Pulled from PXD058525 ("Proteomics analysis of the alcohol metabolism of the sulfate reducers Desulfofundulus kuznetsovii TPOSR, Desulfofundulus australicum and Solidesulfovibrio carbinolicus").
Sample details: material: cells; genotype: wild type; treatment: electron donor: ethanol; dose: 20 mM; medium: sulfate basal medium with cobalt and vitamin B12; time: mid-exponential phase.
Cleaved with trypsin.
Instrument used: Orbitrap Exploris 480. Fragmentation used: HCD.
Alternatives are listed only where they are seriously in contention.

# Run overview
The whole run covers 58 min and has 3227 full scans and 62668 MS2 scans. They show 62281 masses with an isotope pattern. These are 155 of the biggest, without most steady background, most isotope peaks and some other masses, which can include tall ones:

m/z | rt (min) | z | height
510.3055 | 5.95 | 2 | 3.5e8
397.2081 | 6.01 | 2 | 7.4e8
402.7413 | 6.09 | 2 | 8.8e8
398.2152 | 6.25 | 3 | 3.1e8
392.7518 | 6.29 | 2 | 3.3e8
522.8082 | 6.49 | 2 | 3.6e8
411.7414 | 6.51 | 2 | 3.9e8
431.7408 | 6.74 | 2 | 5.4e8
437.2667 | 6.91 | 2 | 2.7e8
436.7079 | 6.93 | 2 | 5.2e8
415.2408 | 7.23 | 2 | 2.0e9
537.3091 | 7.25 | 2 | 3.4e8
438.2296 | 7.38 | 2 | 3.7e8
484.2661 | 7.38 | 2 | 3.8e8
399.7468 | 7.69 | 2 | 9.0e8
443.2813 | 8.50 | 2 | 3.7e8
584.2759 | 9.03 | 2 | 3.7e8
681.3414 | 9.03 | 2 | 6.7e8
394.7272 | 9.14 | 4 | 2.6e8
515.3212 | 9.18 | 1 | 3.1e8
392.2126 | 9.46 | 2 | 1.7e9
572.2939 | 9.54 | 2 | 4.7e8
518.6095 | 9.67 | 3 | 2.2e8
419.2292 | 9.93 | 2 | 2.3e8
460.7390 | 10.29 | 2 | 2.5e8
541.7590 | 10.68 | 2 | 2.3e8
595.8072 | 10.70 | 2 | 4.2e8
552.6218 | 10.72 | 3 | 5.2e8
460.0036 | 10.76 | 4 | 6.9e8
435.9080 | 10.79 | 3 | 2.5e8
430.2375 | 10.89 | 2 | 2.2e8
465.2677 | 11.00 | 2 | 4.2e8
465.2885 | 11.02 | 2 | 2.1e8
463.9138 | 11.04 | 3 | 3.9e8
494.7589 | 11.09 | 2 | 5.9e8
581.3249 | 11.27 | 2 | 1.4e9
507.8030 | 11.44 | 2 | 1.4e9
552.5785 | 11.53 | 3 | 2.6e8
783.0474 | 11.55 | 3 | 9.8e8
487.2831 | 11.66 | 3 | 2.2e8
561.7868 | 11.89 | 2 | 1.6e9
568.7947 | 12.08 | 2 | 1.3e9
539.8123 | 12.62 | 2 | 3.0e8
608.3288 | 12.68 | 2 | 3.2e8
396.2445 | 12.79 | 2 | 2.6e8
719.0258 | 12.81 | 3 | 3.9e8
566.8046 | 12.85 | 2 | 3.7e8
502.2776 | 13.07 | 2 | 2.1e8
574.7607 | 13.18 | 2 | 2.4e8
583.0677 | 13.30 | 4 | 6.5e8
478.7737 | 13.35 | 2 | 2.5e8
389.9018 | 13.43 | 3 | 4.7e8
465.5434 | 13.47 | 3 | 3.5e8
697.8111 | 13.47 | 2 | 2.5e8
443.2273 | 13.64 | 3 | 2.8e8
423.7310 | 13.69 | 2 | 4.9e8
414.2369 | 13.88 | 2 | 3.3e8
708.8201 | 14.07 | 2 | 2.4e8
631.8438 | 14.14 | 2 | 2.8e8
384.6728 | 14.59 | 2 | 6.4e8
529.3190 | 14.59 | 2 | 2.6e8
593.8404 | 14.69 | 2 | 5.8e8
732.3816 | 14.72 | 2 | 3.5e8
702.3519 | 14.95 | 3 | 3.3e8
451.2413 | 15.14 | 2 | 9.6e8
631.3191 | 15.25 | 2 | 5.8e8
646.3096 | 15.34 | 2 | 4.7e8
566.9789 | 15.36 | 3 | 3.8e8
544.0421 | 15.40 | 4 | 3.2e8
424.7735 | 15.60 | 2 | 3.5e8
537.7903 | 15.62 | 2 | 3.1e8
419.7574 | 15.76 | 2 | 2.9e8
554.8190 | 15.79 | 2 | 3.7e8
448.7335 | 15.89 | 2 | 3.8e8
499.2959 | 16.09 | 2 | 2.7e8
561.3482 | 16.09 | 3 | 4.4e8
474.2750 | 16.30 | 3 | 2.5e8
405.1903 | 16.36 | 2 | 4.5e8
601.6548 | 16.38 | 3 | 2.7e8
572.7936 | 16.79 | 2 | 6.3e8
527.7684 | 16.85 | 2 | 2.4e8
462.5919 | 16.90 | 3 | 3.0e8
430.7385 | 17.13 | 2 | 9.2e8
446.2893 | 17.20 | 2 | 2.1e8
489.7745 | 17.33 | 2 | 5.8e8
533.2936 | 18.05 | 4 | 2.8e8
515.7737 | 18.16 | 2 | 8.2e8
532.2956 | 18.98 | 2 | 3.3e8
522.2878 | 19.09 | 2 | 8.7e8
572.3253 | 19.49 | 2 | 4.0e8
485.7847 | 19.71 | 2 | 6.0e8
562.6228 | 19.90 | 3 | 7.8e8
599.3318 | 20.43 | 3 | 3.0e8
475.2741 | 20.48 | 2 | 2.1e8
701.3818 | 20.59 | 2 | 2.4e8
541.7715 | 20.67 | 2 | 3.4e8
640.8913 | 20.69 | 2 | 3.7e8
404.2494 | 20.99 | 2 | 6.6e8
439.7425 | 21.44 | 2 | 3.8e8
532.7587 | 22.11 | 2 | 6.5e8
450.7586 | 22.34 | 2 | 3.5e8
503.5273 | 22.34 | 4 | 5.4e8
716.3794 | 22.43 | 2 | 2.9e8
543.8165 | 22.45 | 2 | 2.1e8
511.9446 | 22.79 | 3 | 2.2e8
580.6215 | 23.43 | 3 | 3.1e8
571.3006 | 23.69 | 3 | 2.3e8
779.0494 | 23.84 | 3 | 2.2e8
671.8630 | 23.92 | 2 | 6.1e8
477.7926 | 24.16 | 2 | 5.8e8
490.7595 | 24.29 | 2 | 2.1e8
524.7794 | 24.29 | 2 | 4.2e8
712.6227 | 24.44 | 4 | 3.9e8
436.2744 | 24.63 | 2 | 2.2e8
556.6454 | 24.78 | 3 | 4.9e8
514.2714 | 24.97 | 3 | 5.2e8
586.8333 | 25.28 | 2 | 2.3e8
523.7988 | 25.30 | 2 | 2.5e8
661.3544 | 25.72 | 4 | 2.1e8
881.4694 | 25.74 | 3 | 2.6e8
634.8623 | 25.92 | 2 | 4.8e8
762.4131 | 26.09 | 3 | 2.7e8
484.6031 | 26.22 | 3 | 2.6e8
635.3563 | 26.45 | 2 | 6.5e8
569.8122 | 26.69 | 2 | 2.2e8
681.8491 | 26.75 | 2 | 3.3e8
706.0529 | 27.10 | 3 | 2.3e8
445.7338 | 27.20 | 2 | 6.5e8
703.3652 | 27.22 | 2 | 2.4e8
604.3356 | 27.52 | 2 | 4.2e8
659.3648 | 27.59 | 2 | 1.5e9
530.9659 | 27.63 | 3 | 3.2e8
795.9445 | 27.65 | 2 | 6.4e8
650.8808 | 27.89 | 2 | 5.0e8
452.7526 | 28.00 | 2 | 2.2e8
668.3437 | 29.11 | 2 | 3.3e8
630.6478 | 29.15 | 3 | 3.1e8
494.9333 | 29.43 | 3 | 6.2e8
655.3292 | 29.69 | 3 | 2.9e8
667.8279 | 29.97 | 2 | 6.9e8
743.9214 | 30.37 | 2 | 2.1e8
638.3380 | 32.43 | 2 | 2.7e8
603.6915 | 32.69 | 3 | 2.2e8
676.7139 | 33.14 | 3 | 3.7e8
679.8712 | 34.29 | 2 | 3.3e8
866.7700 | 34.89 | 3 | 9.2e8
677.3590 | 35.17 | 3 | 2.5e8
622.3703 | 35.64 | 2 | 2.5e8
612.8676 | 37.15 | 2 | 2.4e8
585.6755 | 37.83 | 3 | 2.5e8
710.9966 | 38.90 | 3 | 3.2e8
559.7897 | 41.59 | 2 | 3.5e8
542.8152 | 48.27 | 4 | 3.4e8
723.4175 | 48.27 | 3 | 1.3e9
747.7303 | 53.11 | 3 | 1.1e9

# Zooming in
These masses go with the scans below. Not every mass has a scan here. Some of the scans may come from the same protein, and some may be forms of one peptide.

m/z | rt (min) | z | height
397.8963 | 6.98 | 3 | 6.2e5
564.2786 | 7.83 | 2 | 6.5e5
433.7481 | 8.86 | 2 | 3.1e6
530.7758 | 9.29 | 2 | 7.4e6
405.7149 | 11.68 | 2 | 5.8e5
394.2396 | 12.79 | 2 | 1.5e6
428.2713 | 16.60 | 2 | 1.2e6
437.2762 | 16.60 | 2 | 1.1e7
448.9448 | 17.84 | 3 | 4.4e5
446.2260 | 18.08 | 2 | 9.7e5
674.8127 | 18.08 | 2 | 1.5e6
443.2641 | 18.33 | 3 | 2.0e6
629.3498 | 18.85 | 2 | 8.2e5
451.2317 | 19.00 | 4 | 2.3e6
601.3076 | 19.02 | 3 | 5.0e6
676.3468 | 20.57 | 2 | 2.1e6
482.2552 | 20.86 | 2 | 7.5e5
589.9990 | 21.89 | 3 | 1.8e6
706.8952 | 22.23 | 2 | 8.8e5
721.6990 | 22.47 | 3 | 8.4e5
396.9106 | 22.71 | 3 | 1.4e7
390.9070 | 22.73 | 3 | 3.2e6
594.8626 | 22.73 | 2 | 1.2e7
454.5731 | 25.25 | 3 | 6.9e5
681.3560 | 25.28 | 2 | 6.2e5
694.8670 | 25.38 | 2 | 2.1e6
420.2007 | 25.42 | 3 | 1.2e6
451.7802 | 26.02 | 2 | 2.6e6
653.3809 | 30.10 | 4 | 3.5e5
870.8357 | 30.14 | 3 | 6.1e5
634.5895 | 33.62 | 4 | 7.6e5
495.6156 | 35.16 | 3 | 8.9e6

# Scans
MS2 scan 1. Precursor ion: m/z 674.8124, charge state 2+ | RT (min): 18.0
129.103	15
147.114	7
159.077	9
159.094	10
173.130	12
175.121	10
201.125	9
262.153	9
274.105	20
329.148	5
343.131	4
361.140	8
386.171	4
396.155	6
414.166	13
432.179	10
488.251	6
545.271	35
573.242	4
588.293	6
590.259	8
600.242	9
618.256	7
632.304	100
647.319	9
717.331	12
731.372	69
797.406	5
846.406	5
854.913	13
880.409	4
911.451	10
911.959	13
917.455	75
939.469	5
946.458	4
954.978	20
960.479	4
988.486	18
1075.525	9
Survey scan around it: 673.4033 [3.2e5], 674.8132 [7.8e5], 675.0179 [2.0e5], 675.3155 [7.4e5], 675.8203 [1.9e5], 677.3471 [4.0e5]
Peptide: TGDSAWVSGPESR, 99%
Peak annotations: [(632.304, "y6"), (917.455, "y8"), (731.372, "y7"), (545.271, "y5"), (274.105, "b3"), (988.486, "y9"), (414.166, "b5-H2O"), (717.331, "b7"), (432.179, "b5"), (175.121, "y1"), (159.094, "imm W"), (1075.525, "y10"), (600.242, "b6-H2O"), (262.153, "y2"), (159.077, "b2"), (590.259, "a6"), (361.140, "b4"), (618.256, "b6"), (488.251, "y4"), (343.131, "b4-H2O")]

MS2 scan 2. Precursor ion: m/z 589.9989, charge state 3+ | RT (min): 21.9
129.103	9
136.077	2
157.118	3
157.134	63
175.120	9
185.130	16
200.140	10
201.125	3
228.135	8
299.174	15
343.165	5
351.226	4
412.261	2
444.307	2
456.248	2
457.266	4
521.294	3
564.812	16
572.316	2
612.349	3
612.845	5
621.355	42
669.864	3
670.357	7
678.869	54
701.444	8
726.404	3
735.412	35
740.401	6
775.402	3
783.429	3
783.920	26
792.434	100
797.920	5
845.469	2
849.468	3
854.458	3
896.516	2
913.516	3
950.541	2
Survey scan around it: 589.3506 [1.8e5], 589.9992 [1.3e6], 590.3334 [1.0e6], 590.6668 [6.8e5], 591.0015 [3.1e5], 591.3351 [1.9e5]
Peptide: AINLDLSQPDKELRR, 99%
Peak annotations: [(792.434, "y13++"), (157.134, "a2"), (678.869, "y11++"), (621.355, "y10++"), (735.412, "y12++"), (783.920, "y13-NH3++"), (185.130, "b2"), (564.812, "y9++"), (299.174, "b3"), (200.140, "IN-CO internal"), (175.120, "y1"), (701.444, "y5"), (228.135, "IN internal"), (670.357, "y11-NH3++"), (343.165, "NLD internal"), (612.845, "y10-NH3++"), (457.266, "y7++"), (351.226, "y5++"), (669.864, "y11-H2O++"), (521.294, "y8++"), (726.404, "y12-H2O++"), (612.349, "y10-H2O++"), (783.429, "y13-H2O++"), (201.125, "LS internal"), (412.261, "b4"), (444.307, "y3"), (456.248, "INLD internal")]

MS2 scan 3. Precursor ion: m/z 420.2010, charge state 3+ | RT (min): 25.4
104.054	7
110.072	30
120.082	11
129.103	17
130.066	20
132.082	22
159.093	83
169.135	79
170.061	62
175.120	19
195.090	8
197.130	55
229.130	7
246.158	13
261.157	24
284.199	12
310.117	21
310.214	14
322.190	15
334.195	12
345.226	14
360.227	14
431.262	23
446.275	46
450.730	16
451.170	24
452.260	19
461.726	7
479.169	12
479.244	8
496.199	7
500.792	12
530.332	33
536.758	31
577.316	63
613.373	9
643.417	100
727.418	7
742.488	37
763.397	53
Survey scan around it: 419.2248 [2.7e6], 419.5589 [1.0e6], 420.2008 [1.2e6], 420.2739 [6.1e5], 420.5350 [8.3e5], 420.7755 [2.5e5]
Peptide: WDGHWMTVAR, 99%
Peak annotations: [(159.093, "imm W"), (577.316, "y5"), (763.397, "y6"), (446.275, "y4"), (536.758, "y9++"), (110.072, "imm H"), (310.117, "DGH internal"), (175.120, "y1"), (450.730, "y7++"), (345.226, "y3"), (246.158, "y2"), (479.244, "y8++"), (104.054, "imm M"), (496.199, "b4"), (229.130, "y2-NH3")]

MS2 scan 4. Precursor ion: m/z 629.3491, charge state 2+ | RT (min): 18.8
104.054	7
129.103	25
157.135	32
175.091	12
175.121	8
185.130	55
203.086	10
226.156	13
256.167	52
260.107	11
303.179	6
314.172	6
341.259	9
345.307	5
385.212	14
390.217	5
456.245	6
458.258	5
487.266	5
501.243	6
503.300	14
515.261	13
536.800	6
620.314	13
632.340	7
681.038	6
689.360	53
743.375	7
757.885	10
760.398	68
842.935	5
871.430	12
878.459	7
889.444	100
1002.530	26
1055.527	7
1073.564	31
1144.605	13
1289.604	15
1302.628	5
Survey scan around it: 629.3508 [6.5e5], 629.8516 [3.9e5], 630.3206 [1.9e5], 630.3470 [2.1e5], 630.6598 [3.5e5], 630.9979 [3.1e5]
Peptide: IAAIEAGEIQSR, 99%
Peak annotations: [(889.444, "y8"), (760.398, "y7"), (185.130, "b2"), (689.360, "y6"), (256.167, "b3"), (157.135, "a2"), (1073.564, "y10"), (1002.530, "y9"), (385.212, "AAIE internal"), (503.300, "y4"), (1144.605, "y11"), (871.430, "y8-H2O"), (175.121, "y1"), (632.340, "y5"), (743.375, "y7-NH3"), (314.172, "AIE internal"), (390.217, "y3")]

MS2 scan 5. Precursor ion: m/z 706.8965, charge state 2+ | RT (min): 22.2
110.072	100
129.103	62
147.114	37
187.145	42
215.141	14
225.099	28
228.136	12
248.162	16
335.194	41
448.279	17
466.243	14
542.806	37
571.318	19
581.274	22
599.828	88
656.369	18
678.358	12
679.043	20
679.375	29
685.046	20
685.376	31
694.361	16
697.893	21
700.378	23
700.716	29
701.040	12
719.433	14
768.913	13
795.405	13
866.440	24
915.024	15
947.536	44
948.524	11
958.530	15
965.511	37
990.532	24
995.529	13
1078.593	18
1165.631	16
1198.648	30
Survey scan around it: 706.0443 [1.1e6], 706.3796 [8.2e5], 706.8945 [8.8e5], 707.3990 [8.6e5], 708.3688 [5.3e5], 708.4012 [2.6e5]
Peptide: TLGGHDLTAVISTK, 99%
Peak annotations: [(110.072, "imm H"), (599.828, "y12++"), (129.103, "y1-H2O"), (947.536, "y9"), (187.145, "a2"), (335.194, "y3"), (965.511, "b10"), (147.114, "y1"), (542.806, "y10++"), (1198.648, "y12"), (866.440, "b9"), (581.274, "b6"), (697.893, "precursor-H2O++"), (571.318, "y11++"), (656.369, "y13++"), (1078.593, "b11"), (448.279, "y4"), (1165.631, "b12"), (694.361, "b7"), (248.162, "y2"), (215.141, "b2"), (719.433, "y7"), (466.243, "b5"), (795.405, "b8"), (228.136, "LGG internal")]

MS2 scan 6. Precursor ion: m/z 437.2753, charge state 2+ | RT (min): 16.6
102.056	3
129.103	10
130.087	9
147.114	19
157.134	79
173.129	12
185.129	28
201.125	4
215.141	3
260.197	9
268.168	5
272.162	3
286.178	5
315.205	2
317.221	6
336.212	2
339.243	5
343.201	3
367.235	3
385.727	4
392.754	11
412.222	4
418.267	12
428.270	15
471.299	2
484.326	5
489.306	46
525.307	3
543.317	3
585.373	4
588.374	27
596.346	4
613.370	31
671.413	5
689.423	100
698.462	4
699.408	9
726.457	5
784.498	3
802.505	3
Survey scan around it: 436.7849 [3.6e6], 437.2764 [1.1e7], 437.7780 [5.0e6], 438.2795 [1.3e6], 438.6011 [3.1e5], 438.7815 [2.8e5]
Peptide: ALTVATGIK, 99%
Peak annotations: [(689.423, "y7"), (157.134, "a2"), (489.306, "y5"), (185.129, "b2"), (588.374, "y6"), (147.114, "y1"), (428.270, "precursor-H2O++"), (418.267, "y4"), (392.754, "y8-H2O++"), (129.103, "y1-H2O"), (260.197, "y2"), (130.087, "y1-NH3"), (317.221, "y3"), (268.168, "b3-H2O"), (671.413, "y7-H2O"), (286.178, "b3"), (201.125, "y4-NH3++"), (596.346, "b7-H2O"), (367.235, "b4-H2O"), (802.505, "y8"), (272.162, "TVA internal"), (215.141, "LT internal"), (784.498, "y8-H2O"), (343.201, "ATGI internal"), (471.299, "y5-H2O"), (336.212, "y7-H2O++")]

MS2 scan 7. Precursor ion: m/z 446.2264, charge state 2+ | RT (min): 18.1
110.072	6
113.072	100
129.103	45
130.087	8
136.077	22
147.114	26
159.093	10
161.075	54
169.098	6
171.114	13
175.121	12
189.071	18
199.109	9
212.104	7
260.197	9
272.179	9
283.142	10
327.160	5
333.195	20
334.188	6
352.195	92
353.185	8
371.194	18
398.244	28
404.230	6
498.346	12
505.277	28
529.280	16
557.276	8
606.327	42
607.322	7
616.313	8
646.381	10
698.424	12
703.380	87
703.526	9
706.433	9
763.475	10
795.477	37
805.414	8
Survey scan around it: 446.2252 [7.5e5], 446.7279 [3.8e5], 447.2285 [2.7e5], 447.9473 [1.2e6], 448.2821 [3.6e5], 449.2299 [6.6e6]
Peptide: GMPTTAWK, 99%
Peak annotations: [(352.195, "y6++"), (703.380, "y6"), (161.075, "a2"), (129.103, "y1-H2O"), (606.327, "y5"), (505.277, "y4"), (147.114, "y1"), (333.195, "y2"), (189.071, "b2"), (371.194, "PTTA internal"), (171.114, "PT-CO internal"), (159.093, "imm W"), (199.109, "PT internal"), (130.087, "y1-NH3"), (557.276, "PTTAW internal"), (404.230, "y3")]

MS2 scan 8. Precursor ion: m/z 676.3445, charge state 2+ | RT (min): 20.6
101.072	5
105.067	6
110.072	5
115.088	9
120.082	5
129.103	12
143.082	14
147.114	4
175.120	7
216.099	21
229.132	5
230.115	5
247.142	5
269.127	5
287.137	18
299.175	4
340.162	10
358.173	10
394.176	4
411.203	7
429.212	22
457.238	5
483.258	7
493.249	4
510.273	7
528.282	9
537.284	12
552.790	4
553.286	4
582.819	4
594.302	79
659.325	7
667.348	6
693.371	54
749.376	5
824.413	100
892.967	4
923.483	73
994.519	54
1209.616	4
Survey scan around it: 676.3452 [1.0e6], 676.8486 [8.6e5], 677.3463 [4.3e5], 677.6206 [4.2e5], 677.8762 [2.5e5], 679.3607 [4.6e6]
Peptide: AASQAVMVGGGTFR, 99%
Peak annotations: [(824.413, "y8"), (594.302, "y6"), (923.483, "y9"), (994.519, "y10"), (693.371, "y7"), (429.212, "b5"), (216.099, "SQ internal"), (287.137, "ASQ internal"), (143.082, "b2"), (537.284, "y5"), (340.162, "b4-H2O"), (358.173, "b4"), (528.282, "b6"), (115.088, "a2"), (659.325, "b7"), (175.120, "y1"), (510.273, "b6-H2O"), (411.203, "b5-H2O"), (667.348, "precursor-H2O++"), (230.115, "b3"), (120.082, "imm F"), (101.072, "imm Q"), (269.127, "ASQ-H2O internal"), (553.286, "y11-NH3++"), (299.175, "QAV internal"), (1209.616, "y12"), (552.790, "y11-H2O++")]

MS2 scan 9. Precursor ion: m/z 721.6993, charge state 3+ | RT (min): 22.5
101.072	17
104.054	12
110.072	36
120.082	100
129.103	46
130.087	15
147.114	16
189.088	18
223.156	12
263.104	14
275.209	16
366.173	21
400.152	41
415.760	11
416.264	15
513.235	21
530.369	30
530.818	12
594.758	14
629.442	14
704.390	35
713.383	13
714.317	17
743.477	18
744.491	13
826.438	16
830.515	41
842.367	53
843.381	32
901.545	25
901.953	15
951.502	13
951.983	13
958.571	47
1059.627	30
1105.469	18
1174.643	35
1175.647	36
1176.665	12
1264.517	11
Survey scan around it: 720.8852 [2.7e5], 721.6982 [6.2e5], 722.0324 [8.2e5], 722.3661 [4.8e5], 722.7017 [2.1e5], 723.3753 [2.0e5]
Peptide: MMHISNQFDTGASNVAALKK, 99%
Peak annotations: [(120.082, "imm F"), (842.367, "b7"), (958.571, "y10"), (129.103, "y1-H2O"), (400.152, "b3"), (830.515, "y8"), (1175.647, "y12 isotope"), (110.072, "imm H"), (1174.643, "y12"), (1059.627, "y11"), (530.369, "y5"), (901.545, "y9"), (513.235, "b4"), (743.477, "y7"), (714.317, "b6"), (101.072, "imm Q"), (275.209, "y2"), (147.114, "y1"), (130.087, "y1-NH3"), (594.758, "b10-NH3++"), (263.104, "FD internal"), (629.442, "y6"), (104.054, "imm M"), (415.760, "y8++")]

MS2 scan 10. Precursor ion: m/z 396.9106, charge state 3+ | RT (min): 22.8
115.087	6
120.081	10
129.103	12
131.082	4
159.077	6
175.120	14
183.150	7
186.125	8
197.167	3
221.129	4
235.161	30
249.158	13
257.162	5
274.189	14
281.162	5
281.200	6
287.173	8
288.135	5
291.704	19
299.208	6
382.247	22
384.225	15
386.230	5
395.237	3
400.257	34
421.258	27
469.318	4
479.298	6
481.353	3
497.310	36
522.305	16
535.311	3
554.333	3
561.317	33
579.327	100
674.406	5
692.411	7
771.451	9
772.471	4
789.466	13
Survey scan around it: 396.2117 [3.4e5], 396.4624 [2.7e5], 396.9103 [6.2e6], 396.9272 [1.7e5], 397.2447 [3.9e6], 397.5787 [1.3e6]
Peptide: TGKLPIGTFVR, 99%
Peak annotations: [(579.327, "y5"), (497.310, "b5"), (400.257, "b4"), (561.317, "y5-H2O"), (421.258, "y3"), (382.247, "b4-H2O"), (522.305, "y4"), (175.120, "y1"), (274.189, "y2"), (789.466, "y7"), (249.158, "b5++"), (120.081, "imm F"), (771.451, "y7-H2O"), (287.173, "b3"), (186.125, "GK internal"), (692.411, "y6"), (299.208, "GKL internal"), (159.077, "b2"), (479.298, "b5-H2O"), (674.406, "y6-H2O"), (281.162, "y5-H2O++"), (257.162, "y2-NH3"), (386.230, "y7-H2O++"), (469.318, "a5"), (131.082, "a2"), (395.237, "y7++")]

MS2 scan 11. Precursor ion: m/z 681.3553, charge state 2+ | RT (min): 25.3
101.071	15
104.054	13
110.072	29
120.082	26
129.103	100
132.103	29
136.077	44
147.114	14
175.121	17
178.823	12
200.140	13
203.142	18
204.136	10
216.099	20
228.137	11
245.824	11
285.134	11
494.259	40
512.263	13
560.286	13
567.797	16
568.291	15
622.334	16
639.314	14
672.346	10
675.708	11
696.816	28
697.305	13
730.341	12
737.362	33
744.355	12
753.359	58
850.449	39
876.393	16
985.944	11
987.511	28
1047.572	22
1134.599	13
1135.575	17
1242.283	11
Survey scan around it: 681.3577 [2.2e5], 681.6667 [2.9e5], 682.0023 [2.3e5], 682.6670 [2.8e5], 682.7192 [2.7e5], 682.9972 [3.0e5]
Peptide: GGIFHLDQGYVR, 99%
Peak annotations: [(136.077, "imm Y"), (494.259, "y8++"), (850.449, "y7"), (737.362, "y6"), (110.072, "imm H"), (987.511, "y8"), (120.082, "imm F"), (175.121, "y1"), (567.797, "y9++"), (622.334, "y5"), (101.071, "imm Q"), (512.263, "b5"), (1134.599, "y9"), (200.140, "a3"), (228.137, "b3"), (672.346, "precursor-H2O++")]

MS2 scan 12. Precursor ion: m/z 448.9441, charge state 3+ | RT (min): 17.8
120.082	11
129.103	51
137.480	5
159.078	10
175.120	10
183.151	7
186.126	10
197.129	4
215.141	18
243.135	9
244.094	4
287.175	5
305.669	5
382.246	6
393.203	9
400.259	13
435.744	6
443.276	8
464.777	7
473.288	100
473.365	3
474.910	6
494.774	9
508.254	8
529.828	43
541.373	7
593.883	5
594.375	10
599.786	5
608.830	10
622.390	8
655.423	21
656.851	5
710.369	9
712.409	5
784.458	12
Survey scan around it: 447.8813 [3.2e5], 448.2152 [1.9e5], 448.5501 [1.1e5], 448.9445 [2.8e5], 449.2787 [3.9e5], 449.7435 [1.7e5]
Against scan 10, the neutral mass is about 156.10 Da heavier. Recurring here: scan 10's b2, b3, b4 and y1. Moved by the same mass, divided by the ion's charge: that scan's y7++ to 473.288 (y8++ here).
Peptide: TGKLPIGTFVRR, 90%
Peak annotations: [(473.288, "y8++"), (529.828, "y9++"), (400.259, "b4"), (120.082, "imm F"), (186.126, "GK internal"), (159.078, "b2"), (175.120, "y1"), (622.390, "y11++"), (464.777, "y8-NH3++"), (382.246, "b4-H2O"), (287.175, "b3"), (593.883, "y10++")]

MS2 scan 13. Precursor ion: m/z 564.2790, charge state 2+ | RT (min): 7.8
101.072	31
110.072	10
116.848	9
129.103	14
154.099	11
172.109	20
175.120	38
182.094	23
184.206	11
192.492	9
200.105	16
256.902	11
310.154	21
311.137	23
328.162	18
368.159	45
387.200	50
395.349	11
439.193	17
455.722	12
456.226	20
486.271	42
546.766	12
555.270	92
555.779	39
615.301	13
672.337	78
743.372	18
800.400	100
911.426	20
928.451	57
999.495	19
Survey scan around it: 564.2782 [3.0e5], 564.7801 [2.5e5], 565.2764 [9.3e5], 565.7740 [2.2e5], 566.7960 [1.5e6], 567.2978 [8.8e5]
Peptide: QAQGAGEVPDR, 99%
Peak annotations: [(800.400, "y8"), (555.270, "precursor-H2O++"), (672.337, "y6"), (928.451, "y9"), (387.200, "y3"), (368.159, "b4-NH3"), (486.271, "y4"), (175.120, "y1"), (101.072, "a1"), (182.094, "b2-H2O"), (311.137, "b3-NH3"), (310.154, "b3-H2O"), (911.426, "y9-NH3"), (172.109, "a2"), (456.226, "b5"), (999.495, "y10"), (743.372, "y7"), (328.162, "b3"), (439.193, "b5-NH3"), (200.105, "b2"), (455.722, "y9-H2O++")]

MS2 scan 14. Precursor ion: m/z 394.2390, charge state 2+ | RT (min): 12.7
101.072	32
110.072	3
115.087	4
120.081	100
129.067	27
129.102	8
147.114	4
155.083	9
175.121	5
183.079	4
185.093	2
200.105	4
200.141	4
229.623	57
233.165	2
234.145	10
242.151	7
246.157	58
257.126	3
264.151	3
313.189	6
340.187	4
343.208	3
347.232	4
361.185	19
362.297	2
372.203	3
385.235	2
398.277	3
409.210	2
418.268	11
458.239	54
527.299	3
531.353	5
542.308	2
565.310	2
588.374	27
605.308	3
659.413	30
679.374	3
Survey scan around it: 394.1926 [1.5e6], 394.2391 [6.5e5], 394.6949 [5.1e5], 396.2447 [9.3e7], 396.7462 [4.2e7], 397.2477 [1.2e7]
Peptide: GAAGLALSK, 99%
Peak annotations: [(101.072, "a2"), (659.413, "y7"), (588.374, "y6"), (129.067, "b2"), (418.268, "y4"), (234.145, "y2"), (129.102, "y1-H2O"), (242.151, "AGL internal"), (313.189, "AAGL internal"), (531.353, "y5"), (347.232, "y3"), (200.105, "b3"), (147.114, "y1"), (257.126, "b4"), (385.235, "precursor-H2O++")]

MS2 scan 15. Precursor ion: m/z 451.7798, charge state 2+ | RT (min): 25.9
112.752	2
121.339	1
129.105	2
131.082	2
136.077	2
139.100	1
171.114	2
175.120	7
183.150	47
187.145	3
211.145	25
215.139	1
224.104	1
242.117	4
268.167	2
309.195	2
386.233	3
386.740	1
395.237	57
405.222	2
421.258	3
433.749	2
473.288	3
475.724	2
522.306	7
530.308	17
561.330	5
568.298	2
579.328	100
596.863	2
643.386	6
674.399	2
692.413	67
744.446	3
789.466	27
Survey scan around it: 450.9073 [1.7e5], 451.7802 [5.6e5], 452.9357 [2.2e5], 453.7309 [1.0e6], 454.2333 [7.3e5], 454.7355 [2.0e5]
Against scan 10, this peptide measures about 286.16 Da lighter. Recurring here: scan 10's y1, y3, y4, y5, y6, y7 and y7++. Moved by the same mass: scan 10's b5 to 211.145 (b2 here).
Peptide: LPIGTFVR, 99%
Peak annotations: [(579.328, "y5"), (692.413, "y6"), (395.237, "y7++"), (183.150, "a2"), (789.466, "y7"), (211.145, "b2"), (175.120, "y1"), (522.306, "y4"), (386.233, "y7-H2O++"), (421.258, "y3"), (674.399, "y6-H2O"), (268.167, "PIG internal"), (171.114, "IG internal")]

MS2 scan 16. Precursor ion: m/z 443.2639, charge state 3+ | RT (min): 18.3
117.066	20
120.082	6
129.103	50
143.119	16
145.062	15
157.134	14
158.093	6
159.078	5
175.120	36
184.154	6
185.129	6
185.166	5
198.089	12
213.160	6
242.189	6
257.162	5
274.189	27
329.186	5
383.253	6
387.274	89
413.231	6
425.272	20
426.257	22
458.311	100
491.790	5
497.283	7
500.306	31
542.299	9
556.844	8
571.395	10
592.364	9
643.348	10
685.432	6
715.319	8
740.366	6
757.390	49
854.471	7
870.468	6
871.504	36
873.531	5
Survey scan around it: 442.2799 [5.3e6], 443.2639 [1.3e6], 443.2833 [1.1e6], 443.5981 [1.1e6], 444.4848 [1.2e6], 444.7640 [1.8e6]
Peptide: GSALKGENLALVR, 99%
Peak annotations: [(458.311, "y4"), (387.274, "y3"), (757.390, "b8"), (871.504, "y8"), (175.120, "y1"), (500.306, "y9++"), (274.189, "y2"), (117.066, "a2"), (145.062, "b2"), (157.134, "AL-CO internal"), (198.089, "b3-H2O"), (571.395, "y5"), (643.348, "b7"), (592.364, "y11++"), (556.844, "y10++"), (854.471, "y8-NH3"), (870.468, "b9"), (213.160, "LV internal"), (185.129, "AL internal"), (740.366, "b8-NH3"), (685.432, "y6"), (242.189, "LK internal"), (158.093, "y1-NH3"), (329.186, "b4"), (491.790, "y9-NH3++"), (185.166, "LV-CO internal"), (257.162, "y2-NH3"), (159.078, "SA internal")]

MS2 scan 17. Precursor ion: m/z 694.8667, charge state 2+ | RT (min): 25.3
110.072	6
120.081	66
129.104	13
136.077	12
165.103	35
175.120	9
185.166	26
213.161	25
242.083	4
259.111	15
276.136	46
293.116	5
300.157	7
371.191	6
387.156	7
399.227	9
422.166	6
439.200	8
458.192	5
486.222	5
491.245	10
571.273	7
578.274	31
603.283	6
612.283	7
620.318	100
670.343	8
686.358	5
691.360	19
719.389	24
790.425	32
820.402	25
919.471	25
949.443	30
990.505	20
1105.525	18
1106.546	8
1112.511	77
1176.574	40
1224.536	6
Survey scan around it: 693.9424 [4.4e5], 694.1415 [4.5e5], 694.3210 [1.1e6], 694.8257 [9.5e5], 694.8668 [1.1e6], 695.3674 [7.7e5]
Peptide: VLADAEAVPGFSGR, 99%
Peak annotations: [(620.318, "y6"), (120.081, "imm F"), (1176.574, "y12"), (790.425, "y8"), (185.166, "a2"), (919.471, "y9"), (213.161, "b2"), (719.389, "y7"), (990.505, "y10"), (1105.525, "y11"), (175.120, "y1"), (399.227, "b4"), (670.343, "b7"), (387.156, "ADAE internal"), (300.157, "LAD internal"), (686.358, "precursor-NH3++")]
Likely interfering peptide: FQYEELSGGMAR [z=2] - b2 276.136, b3 439.200, y5 491.245, y6 578.274, y7 691.360, y8 820.402, y9 949.443, y10 1112.511

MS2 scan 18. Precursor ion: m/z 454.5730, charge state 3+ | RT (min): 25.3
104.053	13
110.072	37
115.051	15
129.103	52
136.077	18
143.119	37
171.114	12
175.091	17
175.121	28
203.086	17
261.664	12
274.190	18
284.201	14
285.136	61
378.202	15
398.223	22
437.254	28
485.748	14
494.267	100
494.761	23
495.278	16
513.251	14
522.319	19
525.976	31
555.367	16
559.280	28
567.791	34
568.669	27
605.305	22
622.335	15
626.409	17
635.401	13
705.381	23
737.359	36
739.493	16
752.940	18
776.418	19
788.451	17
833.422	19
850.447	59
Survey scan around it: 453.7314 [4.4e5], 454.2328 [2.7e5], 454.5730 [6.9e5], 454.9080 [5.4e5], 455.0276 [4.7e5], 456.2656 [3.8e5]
The same neutral mass as scan 11, in a different charge state and at about the same time. The peaks in common include scan 11's y1, y5, y6, y7 and y9++.
Peptide: GGIFHLDQGYVR, 99%
Peak annotations: [(494.267, "y4"), (285.136, "FH internal"), (850.447, "y7"), (143.119, "GI-CO internal"), (110.072, "imm H"), (737.359, "y6"), (567.791, "y9++"), (559.280, "y9-NH3++"), (437.254, "y3"), (175.121, "y1"), (398.223, "IFH internal"), (605.305, "y5-NH3"), (833.422, "y7-NH3"), (136.077, "imm Y"), (274.190, "y2"), (622.335, "y5"), (115.051, "b2"), (513.251, "FHLD internal"), (485.748, "y8-NH3++"), (171.114, "GI internal")]

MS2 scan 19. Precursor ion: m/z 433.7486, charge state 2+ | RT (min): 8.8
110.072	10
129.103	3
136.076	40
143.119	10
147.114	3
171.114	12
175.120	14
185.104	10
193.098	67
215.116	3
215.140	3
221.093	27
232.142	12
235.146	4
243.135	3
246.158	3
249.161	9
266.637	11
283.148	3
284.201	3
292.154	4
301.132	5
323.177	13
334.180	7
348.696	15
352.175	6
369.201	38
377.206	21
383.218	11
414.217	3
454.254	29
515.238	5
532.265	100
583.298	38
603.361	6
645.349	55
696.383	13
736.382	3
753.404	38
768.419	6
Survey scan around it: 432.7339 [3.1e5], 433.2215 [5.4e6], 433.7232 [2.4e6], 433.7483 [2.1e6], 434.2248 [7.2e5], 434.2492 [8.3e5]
Peptide: LGLEAHAR, 99%
Peak annotations: [(583.298, "y5"), (753.404, "y7"), (454.254, "y4"), (377.206, "y7++"), (348.696, "y6++"), (175.120, "y1"), (696.383, "y6"), (171.114, "b2"), (383.218, "y3"), (143.119, "a2"), (110.072, "imm H"), (292.154, "y5++"), (283.148, "y5-H2O++"), (736.382, "y7-NH3"), (246.158, "y2"), (284.201, "b3")]

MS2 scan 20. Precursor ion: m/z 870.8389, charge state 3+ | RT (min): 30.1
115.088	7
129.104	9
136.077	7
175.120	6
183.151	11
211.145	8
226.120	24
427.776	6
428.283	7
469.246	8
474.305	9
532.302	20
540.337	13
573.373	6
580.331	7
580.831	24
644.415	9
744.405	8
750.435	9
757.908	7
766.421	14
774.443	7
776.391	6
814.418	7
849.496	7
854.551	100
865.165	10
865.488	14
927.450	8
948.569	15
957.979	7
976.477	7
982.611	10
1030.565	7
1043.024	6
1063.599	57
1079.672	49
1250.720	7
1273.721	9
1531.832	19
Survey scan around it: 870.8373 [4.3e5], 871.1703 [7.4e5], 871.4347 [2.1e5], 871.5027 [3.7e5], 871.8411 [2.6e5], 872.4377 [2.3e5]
Peptide: LTHRLEVVDPLSGNPQPLAVVVTR, 99%
Peak annotations: [(854.551, "y8"), (1063.599, "b9"), (1079.672, "y10"), (226.120, "PQ internal"), (580.831, "b10++"), (532.302, "b9++"), (1531.832, "b14"), (948.569, "b8"), (766.421, "b14++"), (540.337, "y10++"), (183.151, "PL-CO internal"), (982.611, "y9"), (865.165, "precursor-NH3+++"), (644.415, "y6"), (750.435, "b6"), (1273.721, "b11"), (474.305, "y4"), (211.145, "PL internal"), (469.246, "PLSGN internal"), (1250.720, "y12"), (757.908, "b14-NH3++"), (849.496, "b7"), (774.443, "y15++"), (175.120, "y1"), (573.373, "y5"), (427.776, "y8++")]

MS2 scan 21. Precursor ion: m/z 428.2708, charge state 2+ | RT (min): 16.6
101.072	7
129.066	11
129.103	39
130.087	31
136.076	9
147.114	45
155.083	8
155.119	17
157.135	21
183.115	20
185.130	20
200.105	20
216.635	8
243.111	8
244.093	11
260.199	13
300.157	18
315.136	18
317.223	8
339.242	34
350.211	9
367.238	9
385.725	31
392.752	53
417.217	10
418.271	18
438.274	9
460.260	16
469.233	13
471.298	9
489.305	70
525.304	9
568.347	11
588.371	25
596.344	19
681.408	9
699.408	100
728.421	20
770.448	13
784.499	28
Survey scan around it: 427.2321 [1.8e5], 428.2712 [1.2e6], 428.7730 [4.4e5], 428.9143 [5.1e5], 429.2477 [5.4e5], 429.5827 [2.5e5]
Against scan 6, this peptide measures about 18.01 Da lighter. The peaks in common include scan 6's b2, y1, y2, y3, y4, y5 and y6. Moved by the same mass: scan 6's y8 to 784.499.
Peptide: ALT(-h2o)VATGIK, 90%
Peak annotations: [(489.305, "y5"), (392.752, "y8++"), (147.114, "y1"), (129.103, "y1-H2O"), (339.242, "a4"), (130.087, "y1-NH3"), (784.499, "y8"), (588.371, "y6"), (157.135, "a2"), (183.115, "T(-h2o)V internal"), (185.130, "b2"), (596.344, "b7"), (418.271, "y4"), (155.119, "T(-h2o)V-CO internal"), (260.199, "y2"), (568.347, "a7"), (367.238, "b4"), (471.298, "y5-H2O"), (438.274, "b5"), (317.223, "y3")]

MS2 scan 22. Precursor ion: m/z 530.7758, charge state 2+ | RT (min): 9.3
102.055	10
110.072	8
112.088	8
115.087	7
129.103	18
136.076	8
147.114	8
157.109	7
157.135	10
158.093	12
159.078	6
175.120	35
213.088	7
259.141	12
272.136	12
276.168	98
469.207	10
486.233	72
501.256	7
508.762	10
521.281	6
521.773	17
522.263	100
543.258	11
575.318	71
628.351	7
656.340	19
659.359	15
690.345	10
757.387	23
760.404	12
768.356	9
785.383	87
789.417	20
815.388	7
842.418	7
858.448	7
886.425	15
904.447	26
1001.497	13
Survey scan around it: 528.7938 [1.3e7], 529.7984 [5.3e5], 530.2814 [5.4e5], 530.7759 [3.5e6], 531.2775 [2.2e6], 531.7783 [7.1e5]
Peptide: RDVDGLETR, 99%
Peak annotations: [(522.263, "precursor-NH3++"), (276.168, "y2"), (785.383, "b7"), (486.233, "b4"), (575.318, "y5"), (175.120, "y1"), (904.447, "y8"), (757.387, "a7"), (789.417, "y7"), (656.340, "b6"), (521.773, "precursor-H2O++"), (886.425, "b8"), (272.136, "b2"), (259.141, "y2-NH3"), (158.093, "y1-NH3"), (543.258, "b5"), (690.345, "y6"), (102.055, "imm E"), (469.207, "b4-NH3"), (768.356, "b7-NH3"), (112.088, "imm R-NH3"), (157.109, "y1-H2O")]

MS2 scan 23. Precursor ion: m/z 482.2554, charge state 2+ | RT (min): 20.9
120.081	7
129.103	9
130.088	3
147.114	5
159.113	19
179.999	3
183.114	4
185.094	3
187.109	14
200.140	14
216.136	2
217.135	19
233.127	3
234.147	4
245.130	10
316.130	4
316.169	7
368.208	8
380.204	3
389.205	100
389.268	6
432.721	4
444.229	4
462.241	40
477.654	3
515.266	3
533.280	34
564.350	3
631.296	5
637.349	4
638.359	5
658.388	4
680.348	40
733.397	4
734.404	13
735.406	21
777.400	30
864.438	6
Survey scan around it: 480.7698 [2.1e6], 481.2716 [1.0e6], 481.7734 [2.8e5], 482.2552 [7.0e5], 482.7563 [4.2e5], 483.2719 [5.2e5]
Peptide: VSPFAPMSK, 99%
Peak annotations: [(389.205, "y7++"), (680.348, "y6"), (462.241, "y4"), (533.280, "y5"), (777.400, "y7"), (217.135, "PF-CO internal"), (159.113, "a2"), (187.109, "b2"), (245.130, "PF internal"), (129.103, "y1-H2O"), (316.169, "PFA internal"), (120.081, "imm F"), (864.438, "y8"), (631.296, "PFAPMS internal"), (147.114, "y1"), (432.721, "y8++"), (444.229, "y4-H2O"), (234.147, "y2"), (515.266, "y5-H2O"), (380.204, "y7-H2O++"), (185.094, "SP internal"), (130.088, "y1-NH3"), (216.136, "y2-H2O")]

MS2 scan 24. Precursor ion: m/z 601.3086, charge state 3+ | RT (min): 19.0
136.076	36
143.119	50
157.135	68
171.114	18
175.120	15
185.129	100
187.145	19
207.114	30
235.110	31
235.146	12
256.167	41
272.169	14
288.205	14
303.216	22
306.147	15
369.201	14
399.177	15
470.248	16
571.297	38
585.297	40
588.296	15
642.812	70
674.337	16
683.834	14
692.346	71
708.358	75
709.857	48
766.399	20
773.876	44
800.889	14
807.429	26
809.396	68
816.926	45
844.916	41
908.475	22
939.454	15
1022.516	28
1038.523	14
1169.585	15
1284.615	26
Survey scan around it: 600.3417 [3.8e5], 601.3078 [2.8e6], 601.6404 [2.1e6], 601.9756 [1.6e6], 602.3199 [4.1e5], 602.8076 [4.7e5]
Peptide: IAAYVDFNTVHTTHGR, 99%
Peak annotations: [(185.129, "b2"), (708.358, "y6"), (692.346, "y12++"), (642.812, "y11++"), (157.135, "a2"), (809.396, "y14++"), (773.876, "y13++"), (256.167, "b3"), (844.916, "y15++"), (585.297, "y10++"), (571.297, "y5"), (136.076, "imm Y"), (235.110, "AY internal"), (207.114, "AY-CO internal"), (1022.516, "y9"), (1284.615, "y11"), (807.429, "y7"), (908.475, "y8"), (470.248, "y4"), (1169.585, "y10"), (175.120, "y1"), (306.147, "AAY internal"), (800.889, "y14-NH3++"), (369.201, "y3"), (683.834, "y12-NH3++")]

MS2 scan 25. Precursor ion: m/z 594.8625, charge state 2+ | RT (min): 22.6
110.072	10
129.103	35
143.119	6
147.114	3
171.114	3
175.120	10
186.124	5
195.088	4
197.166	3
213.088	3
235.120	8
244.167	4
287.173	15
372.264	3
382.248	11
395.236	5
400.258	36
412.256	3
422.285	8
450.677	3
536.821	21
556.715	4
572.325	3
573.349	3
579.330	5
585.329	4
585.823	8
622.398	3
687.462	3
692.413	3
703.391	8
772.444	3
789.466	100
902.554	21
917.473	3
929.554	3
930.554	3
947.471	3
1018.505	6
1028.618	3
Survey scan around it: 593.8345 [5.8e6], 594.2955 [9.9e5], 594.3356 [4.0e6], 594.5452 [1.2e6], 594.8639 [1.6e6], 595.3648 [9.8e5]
Same neutral mass as scan 10, in a different charge state and at about the same time. Recurring here: that scan's b3, b4, y1, y5, y6, y7 and y7++.
Peptide: TGKLPIGTFVR, 99%
Peak annotations: [(789.466, "y7"), (400.258, "b4"), (902.554, "y8"), (287.173, "b3"), (382.248, "b4-H2O"), (175.120, "y1"), (143.119, "IG-CO internal"), (579.330, "y5"), (186.124, "GK internal"), (395.236, "y7++"), (692.413, "y6"), (171.114, "IG internal"), (772.444, "y7-NH3"), (372.264, "a4")]

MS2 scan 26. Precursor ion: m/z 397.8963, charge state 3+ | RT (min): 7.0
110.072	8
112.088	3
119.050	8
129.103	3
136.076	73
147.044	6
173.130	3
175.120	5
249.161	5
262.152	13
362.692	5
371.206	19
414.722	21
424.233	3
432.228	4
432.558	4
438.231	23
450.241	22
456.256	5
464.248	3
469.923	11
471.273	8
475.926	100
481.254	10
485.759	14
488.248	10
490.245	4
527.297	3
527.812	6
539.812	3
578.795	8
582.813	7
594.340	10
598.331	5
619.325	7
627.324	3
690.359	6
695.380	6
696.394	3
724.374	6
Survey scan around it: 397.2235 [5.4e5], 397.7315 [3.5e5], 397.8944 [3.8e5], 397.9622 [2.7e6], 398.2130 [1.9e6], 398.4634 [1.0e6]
Peptide: HLANPNTLRR, 40% or VAREYLERR, 10%
More than one sequence is compatible with the scan.
Peak annotations (first sequence): [(110.072, "imm H"), (471.273, "y8++"), (527.812, "y9++"), (175.120, "y1"), (112.088, "imm R-NH3")]

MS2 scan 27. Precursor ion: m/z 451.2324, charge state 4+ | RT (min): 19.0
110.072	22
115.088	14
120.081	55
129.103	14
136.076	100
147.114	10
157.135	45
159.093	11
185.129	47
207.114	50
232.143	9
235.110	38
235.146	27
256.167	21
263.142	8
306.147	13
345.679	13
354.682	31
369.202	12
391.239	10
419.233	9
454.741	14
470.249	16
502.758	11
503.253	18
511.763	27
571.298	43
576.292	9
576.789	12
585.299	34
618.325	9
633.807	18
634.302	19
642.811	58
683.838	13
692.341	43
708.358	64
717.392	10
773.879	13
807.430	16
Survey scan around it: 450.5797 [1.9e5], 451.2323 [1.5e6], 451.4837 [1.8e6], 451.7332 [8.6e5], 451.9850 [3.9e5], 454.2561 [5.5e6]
The same neutral mass as scan 24, in a different charge state and at about the same time. Recurring here: scan 24's y4, y5, y6, y7, y10++, y11++, y12++ and y13++.
Peptide: IAAYVDFNTVHTTHGR, 99%
Peak annotations: [(136.076, "imm Y"), (708.358, "y6"), (642.811, "y11++"), (120.081, "imm F"), (207.114, "AY-CO internal"), (185.129, "b2"), (157.135, "a2"), (571.298, "y5"), (692.341, "y12++"), (235.110, "AY internal"), (585.299, "y10++"), (354.682, "y6++"), (511.763, "y9++"), (235.146, "YV-CO internal"), (110.072, "imm H"), (256.167, "b3"), (634.302, "y11-NH3++"), (633.807, "y11-H2O++"), (503.253, "y9-NH3++"), (807.430, "y7"), (470.249, "y4"), (454.741, "y8++"), (345.679, "y6-H2O++"), (306.147, "AAY internal"), (683.838, "y12-NH3++"), (773.879, "y13++"), (576.789, "y10-NH3++"), (369.202, "y3"), (502.758, "y9-H2O++"), (391.239, "a4"), (576.292, "y10-H2O++"), (419.233, "b4"), (232.143, "y2"), (263.142, "YV internal")]

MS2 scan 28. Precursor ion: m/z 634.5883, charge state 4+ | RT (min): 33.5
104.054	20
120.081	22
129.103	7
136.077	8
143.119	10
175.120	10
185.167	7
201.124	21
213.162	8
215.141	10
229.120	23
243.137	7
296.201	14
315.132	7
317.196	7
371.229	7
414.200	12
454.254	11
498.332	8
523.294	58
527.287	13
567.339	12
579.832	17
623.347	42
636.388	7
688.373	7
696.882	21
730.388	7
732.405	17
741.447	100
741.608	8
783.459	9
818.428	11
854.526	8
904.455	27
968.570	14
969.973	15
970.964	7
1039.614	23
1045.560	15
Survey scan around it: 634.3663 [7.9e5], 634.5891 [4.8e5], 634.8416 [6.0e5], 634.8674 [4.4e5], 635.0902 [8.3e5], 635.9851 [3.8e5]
Peptide: LTVIAVMGDGDAFSIGGNHLIHAAR, 99%
Peak annotations: [(523.294, "y10++"), (623.347, "y12++"), (904.455, "y18++"), (120.081, "imm F"), (201.124, "TV internal"), (696.882, "y13++"), (104.054, "imm M"), (579.832, "y11++"), (732.405, "y14++"), (1045.560, "y10"), (969.973, "y19++"), (296.201, "b3-H2O"), (567.339, "y5"), (818.428, "y16++"), (454.254, "y4"), (175.120, "y1"), (215.141, "b2"), (498.332, "b5"), (213.162, "VI internal"), (688.373, "y13-NH3++"), (185.167, "VI-CO internal"), (317.196, "y3")]
Likely interfering peptide: VEANLPAVLWR [z=2] - b2 229.120, b4 414.200, b5 527.287, y6 741.447, y7 854.526, y8 968.570, y9 1039.614

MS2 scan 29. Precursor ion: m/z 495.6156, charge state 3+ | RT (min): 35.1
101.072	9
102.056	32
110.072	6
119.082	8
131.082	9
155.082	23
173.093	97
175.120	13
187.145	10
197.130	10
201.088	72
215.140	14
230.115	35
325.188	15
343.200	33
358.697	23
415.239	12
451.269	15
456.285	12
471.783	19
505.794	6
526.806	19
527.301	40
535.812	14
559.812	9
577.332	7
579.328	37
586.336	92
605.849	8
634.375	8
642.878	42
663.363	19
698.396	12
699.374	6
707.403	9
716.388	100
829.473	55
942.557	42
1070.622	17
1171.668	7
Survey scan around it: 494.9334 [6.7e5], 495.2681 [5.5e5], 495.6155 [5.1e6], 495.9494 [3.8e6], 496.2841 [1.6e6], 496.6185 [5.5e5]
Peptide: AEITQLIHQYLR, 99%
Peak annotations: [(716.388, "y5"), (173.093, "a2"), (586.336, "y9++"), (201.088, "b2"), (829.473, "y6"), (942.557, "y7"), (642.878, "y10++"), (527.301, "y8-NH3++"), (579.328, "y4"), (230.115, "TQ internal"), (343.200, "ITQ internal"), (102.056, "imm E"), (358.697, "y5++"), (471.783, "y7++"), (1070.622, "y8"), (451.269, "y3"), (325.188, "ITQ-H2O internal"), (535.812, "y8++"), (215.140, "IT internal"), (175.120, "y1"), (456.285, "ITQL internal"), (415.239, "y6++"), (698.396, "y11-H2O++"), (197.130, "IT-H2O internal"), (187.145, "IT-CO internal"), (101.072, "imm Q"), (707.403, "y11++"), (1171.668, "y9"), (577.332, "y9-H2O++"), (110.072, "imm H")]

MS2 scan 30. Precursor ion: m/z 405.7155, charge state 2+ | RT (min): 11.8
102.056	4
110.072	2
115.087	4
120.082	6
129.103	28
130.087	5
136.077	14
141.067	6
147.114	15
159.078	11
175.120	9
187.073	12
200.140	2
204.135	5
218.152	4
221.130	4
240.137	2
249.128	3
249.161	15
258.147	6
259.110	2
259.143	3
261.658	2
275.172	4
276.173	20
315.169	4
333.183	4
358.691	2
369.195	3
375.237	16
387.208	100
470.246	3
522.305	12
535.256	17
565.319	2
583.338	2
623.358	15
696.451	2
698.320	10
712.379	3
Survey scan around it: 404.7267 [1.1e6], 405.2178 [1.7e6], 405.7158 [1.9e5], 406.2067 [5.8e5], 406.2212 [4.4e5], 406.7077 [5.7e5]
Peptide: no reliable match

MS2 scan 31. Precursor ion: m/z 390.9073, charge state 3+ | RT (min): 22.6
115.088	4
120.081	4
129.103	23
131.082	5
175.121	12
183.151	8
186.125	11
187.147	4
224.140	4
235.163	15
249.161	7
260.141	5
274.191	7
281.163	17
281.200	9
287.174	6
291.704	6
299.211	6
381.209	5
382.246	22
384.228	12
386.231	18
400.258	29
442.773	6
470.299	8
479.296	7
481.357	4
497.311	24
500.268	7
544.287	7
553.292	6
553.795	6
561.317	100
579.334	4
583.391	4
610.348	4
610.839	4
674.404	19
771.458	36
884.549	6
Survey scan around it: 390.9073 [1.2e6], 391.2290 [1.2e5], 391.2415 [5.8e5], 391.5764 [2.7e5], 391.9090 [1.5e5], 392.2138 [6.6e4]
Compared with scan 10, this peptide measures about 18.01 Da lighter. The peaks in common include that scan's b3, b4, b5, b5++, y1 and y2. Moved by the same mass, divided by the ion's charge: that scan's y5 to 561.317, y6 to 674.404, y7 to 771.458, y7++ to 386.231.
Peptide: TGKLPIGT(-h2o)FVR, 85%
Peak annotations: [(561.317, "y5"), (771.458, "y7"), (400.258, "b4"), (497.311, "b5"), (382.246, "b4-H2O"), (674.404, "y6"), (386.231, "y7++"), (281.163, "y5++"), (175.121, "y1"), (186.125, "GK internal"), (274.191, "y2"), (544.287, "y5-NH3"), (249.161, "b5++"), (479.296, "b5-H2O"), (287.174, "b3"), (884.549, "y8"), (299.211, "GKL internal"), (442.773, "y8++"), (131.082, "a2"), (120.081, "imm F")]

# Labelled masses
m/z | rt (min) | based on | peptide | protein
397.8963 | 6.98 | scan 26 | HLANPNTLRR (only a guess) | Molybdenum-pterin-binding protein (A0A4P6HNP2), if the peptide is right
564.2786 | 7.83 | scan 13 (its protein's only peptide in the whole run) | QAQGAGEVPDR | Flavodoxin family protein (A0A4P6HJ64) (rests on one peptide)
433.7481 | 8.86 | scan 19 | LGLEAHAR | Initiator Rep protein WH1 domain-containing protein (A0A4P6HQV0)
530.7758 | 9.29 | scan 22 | RDVDGLETR | 2-oxoacid:ferredoxin oxidoreductase subunit beta (A0A4V0YQS2)
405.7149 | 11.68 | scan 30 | unknown | -
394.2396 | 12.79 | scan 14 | GAAGLALSK | ribD
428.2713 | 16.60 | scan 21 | ALT(-h2o)VATGIK | 2-oxoacid:ferredoxin oxidoreductase subunit beta (A0A4V0YQS2)
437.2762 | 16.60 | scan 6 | ALTVATGIK | 2-oxoacid:ferredoxin oxidoreductase subunit beta (A0A4V0YQS2)
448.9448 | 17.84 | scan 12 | TGKLPIGTFVRR | 2-oxoacid:ferredoxin oxidoreductase subunit beta (A0A4V0YQS2)
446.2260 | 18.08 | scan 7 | GMPTTAWK | Initiator Rep protein WH1 domain-containing protein (A0A4P6HQV0)
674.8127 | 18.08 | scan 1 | TGDSAWVSGPESR | ribD
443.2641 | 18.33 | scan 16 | GSALKGENLALVR | Initiator Rep protein WH1 domain-containing protein (A0A4P6HQV0)
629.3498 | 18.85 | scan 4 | IAAIEAGEIQSR | Molybdenum-pterin-binding protein (A0A4P6HNP2)
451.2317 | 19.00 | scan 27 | IAAYVDFNTVHTTHGR | 2-oxoacid:ferredoxin oxidoreductase subunit beta (A0A4V0YQS2)
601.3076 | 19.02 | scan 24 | IAAYVDFNTVHTTHGR | 2-oxoacid:ferredoxin oxidoreductase subunit beta (A0A4V0YQS2)
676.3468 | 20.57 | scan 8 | AASQAVMVGGGTFR | ribD
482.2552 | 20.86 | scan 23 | VSPFAPMSK | Initiator Rep protein WH1 domain-containing protein (A0A4P6HQV0)
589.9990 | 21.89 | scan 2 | AINLDLSQPDKELRR | Initiator Rep protein WH1 domain-containing protein (A0A4P6HQV0)
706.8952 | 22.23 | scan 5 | TLGGHDLTAVISTK | Molybdenum-pterin-binding protein (A0A4P6HNP2)
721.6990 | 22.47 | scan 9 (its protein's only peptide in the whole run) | MMHISNQFDTGASNVAALKK | cheD (rests on one peptide)
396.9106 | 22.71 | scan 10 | TGKLPIGTFVR | 2-oxoacid:ferredoxin oxidoreductase subunit beta (A0A4V0YQS2)
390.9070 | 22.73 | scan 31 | TGKLPIGT(-h2o)FVR | 2-oxoacid:ferredoxin oxidoreductase subunit beta (A0A4V0YQS2)
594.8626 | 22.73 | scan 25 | TGKLPIGTFVR | 2-oxoacid:ferredoxin oxidoreductase subunit beta (A0A4V0YQS2)
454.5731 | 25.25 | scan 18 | GGIFHLDQGYVR | Molybdenum-pterin-binding protein (A0A4P6HNP2)
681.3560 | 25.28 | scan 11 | GGIFHLDQGYVR | Molybdenum-pterin-binding protein (A0A4P6HNP2)
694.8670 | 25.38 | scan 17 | VLADAEAVPGFSGR | ribD
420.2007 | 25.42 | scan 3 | WDGHWMTVAR | Initiator Rep protein WH1 domain-containing protein (A0A4P6HQV0)
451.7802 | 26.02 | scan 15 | LPIGTFVR | 2-oxoacid:ferredoxin oxidoreductase subunit beta (A0A4V0YQS2)
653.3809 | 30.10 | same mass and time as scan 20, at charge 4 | LTHRLEVVDPLSGNPQPLAVVVTR | ribD
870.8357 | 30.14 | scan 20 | LTHRLEVVDPLSGNPQPLAVVVTR | ribD
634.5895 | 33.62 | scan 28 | LTVIAVMGDGDAFSIGGNHLIHAAR | 2-oxoacid:ferredoxin oxidoreductase subunit beta (A0A4V0YQS2)
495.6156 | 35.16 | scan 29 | AEITQLIHQYLR | 2-oxoacid:ferredoxin oxidoreductase subunit beta (A0A4V0YQS2)

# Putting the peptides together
- Scans 1, 8, 14, 17 and 20: 5 peptides of Riboflavin biosynthesis protein RibD (ribD, A0A4P6I4N3, Solidesulfovibrio carbinolicus). These scans cover residues 170-182, 190-203, 209-232, 262-270 and 333-346 of its 384 residues.
- Scans 2, 3, 7, 16, 19 and 23: 6 peptides of Initiator Rep protein WH1 domain-containing protein (C3Y92_20640, A0A4P6HQV0, Solidesulfovibrio carbinolicus). These scans cover residues 40-47, 82-90, 147-154, 263-287 and 305-317 of its 327 residues.
- Scans 4, 5, 11 and 18: 3 peptides of Molybdenum-pterin-binding protein (C3Y92_14650, A0A4P6HNP2, Solidesulfovibrio carbinolicus). These scans cover residues 138-149, 238-249 and 254-267 of its 370 residues. Scan 26 may belong here too.
- Scans 6, 10, 12, 15, 21, 22, 24, 25, 27, 28, 29 and 31: 8 peptides of 2-oxoacid:ferredoxin oxidoreductase subunit beta (C3Y92_08660, A0A4V0YQS2, Solidesulfovibrio carbinolicus). These scans cover residues 2-13, 61-85, 91-115 and 243-262 of its 278 residues.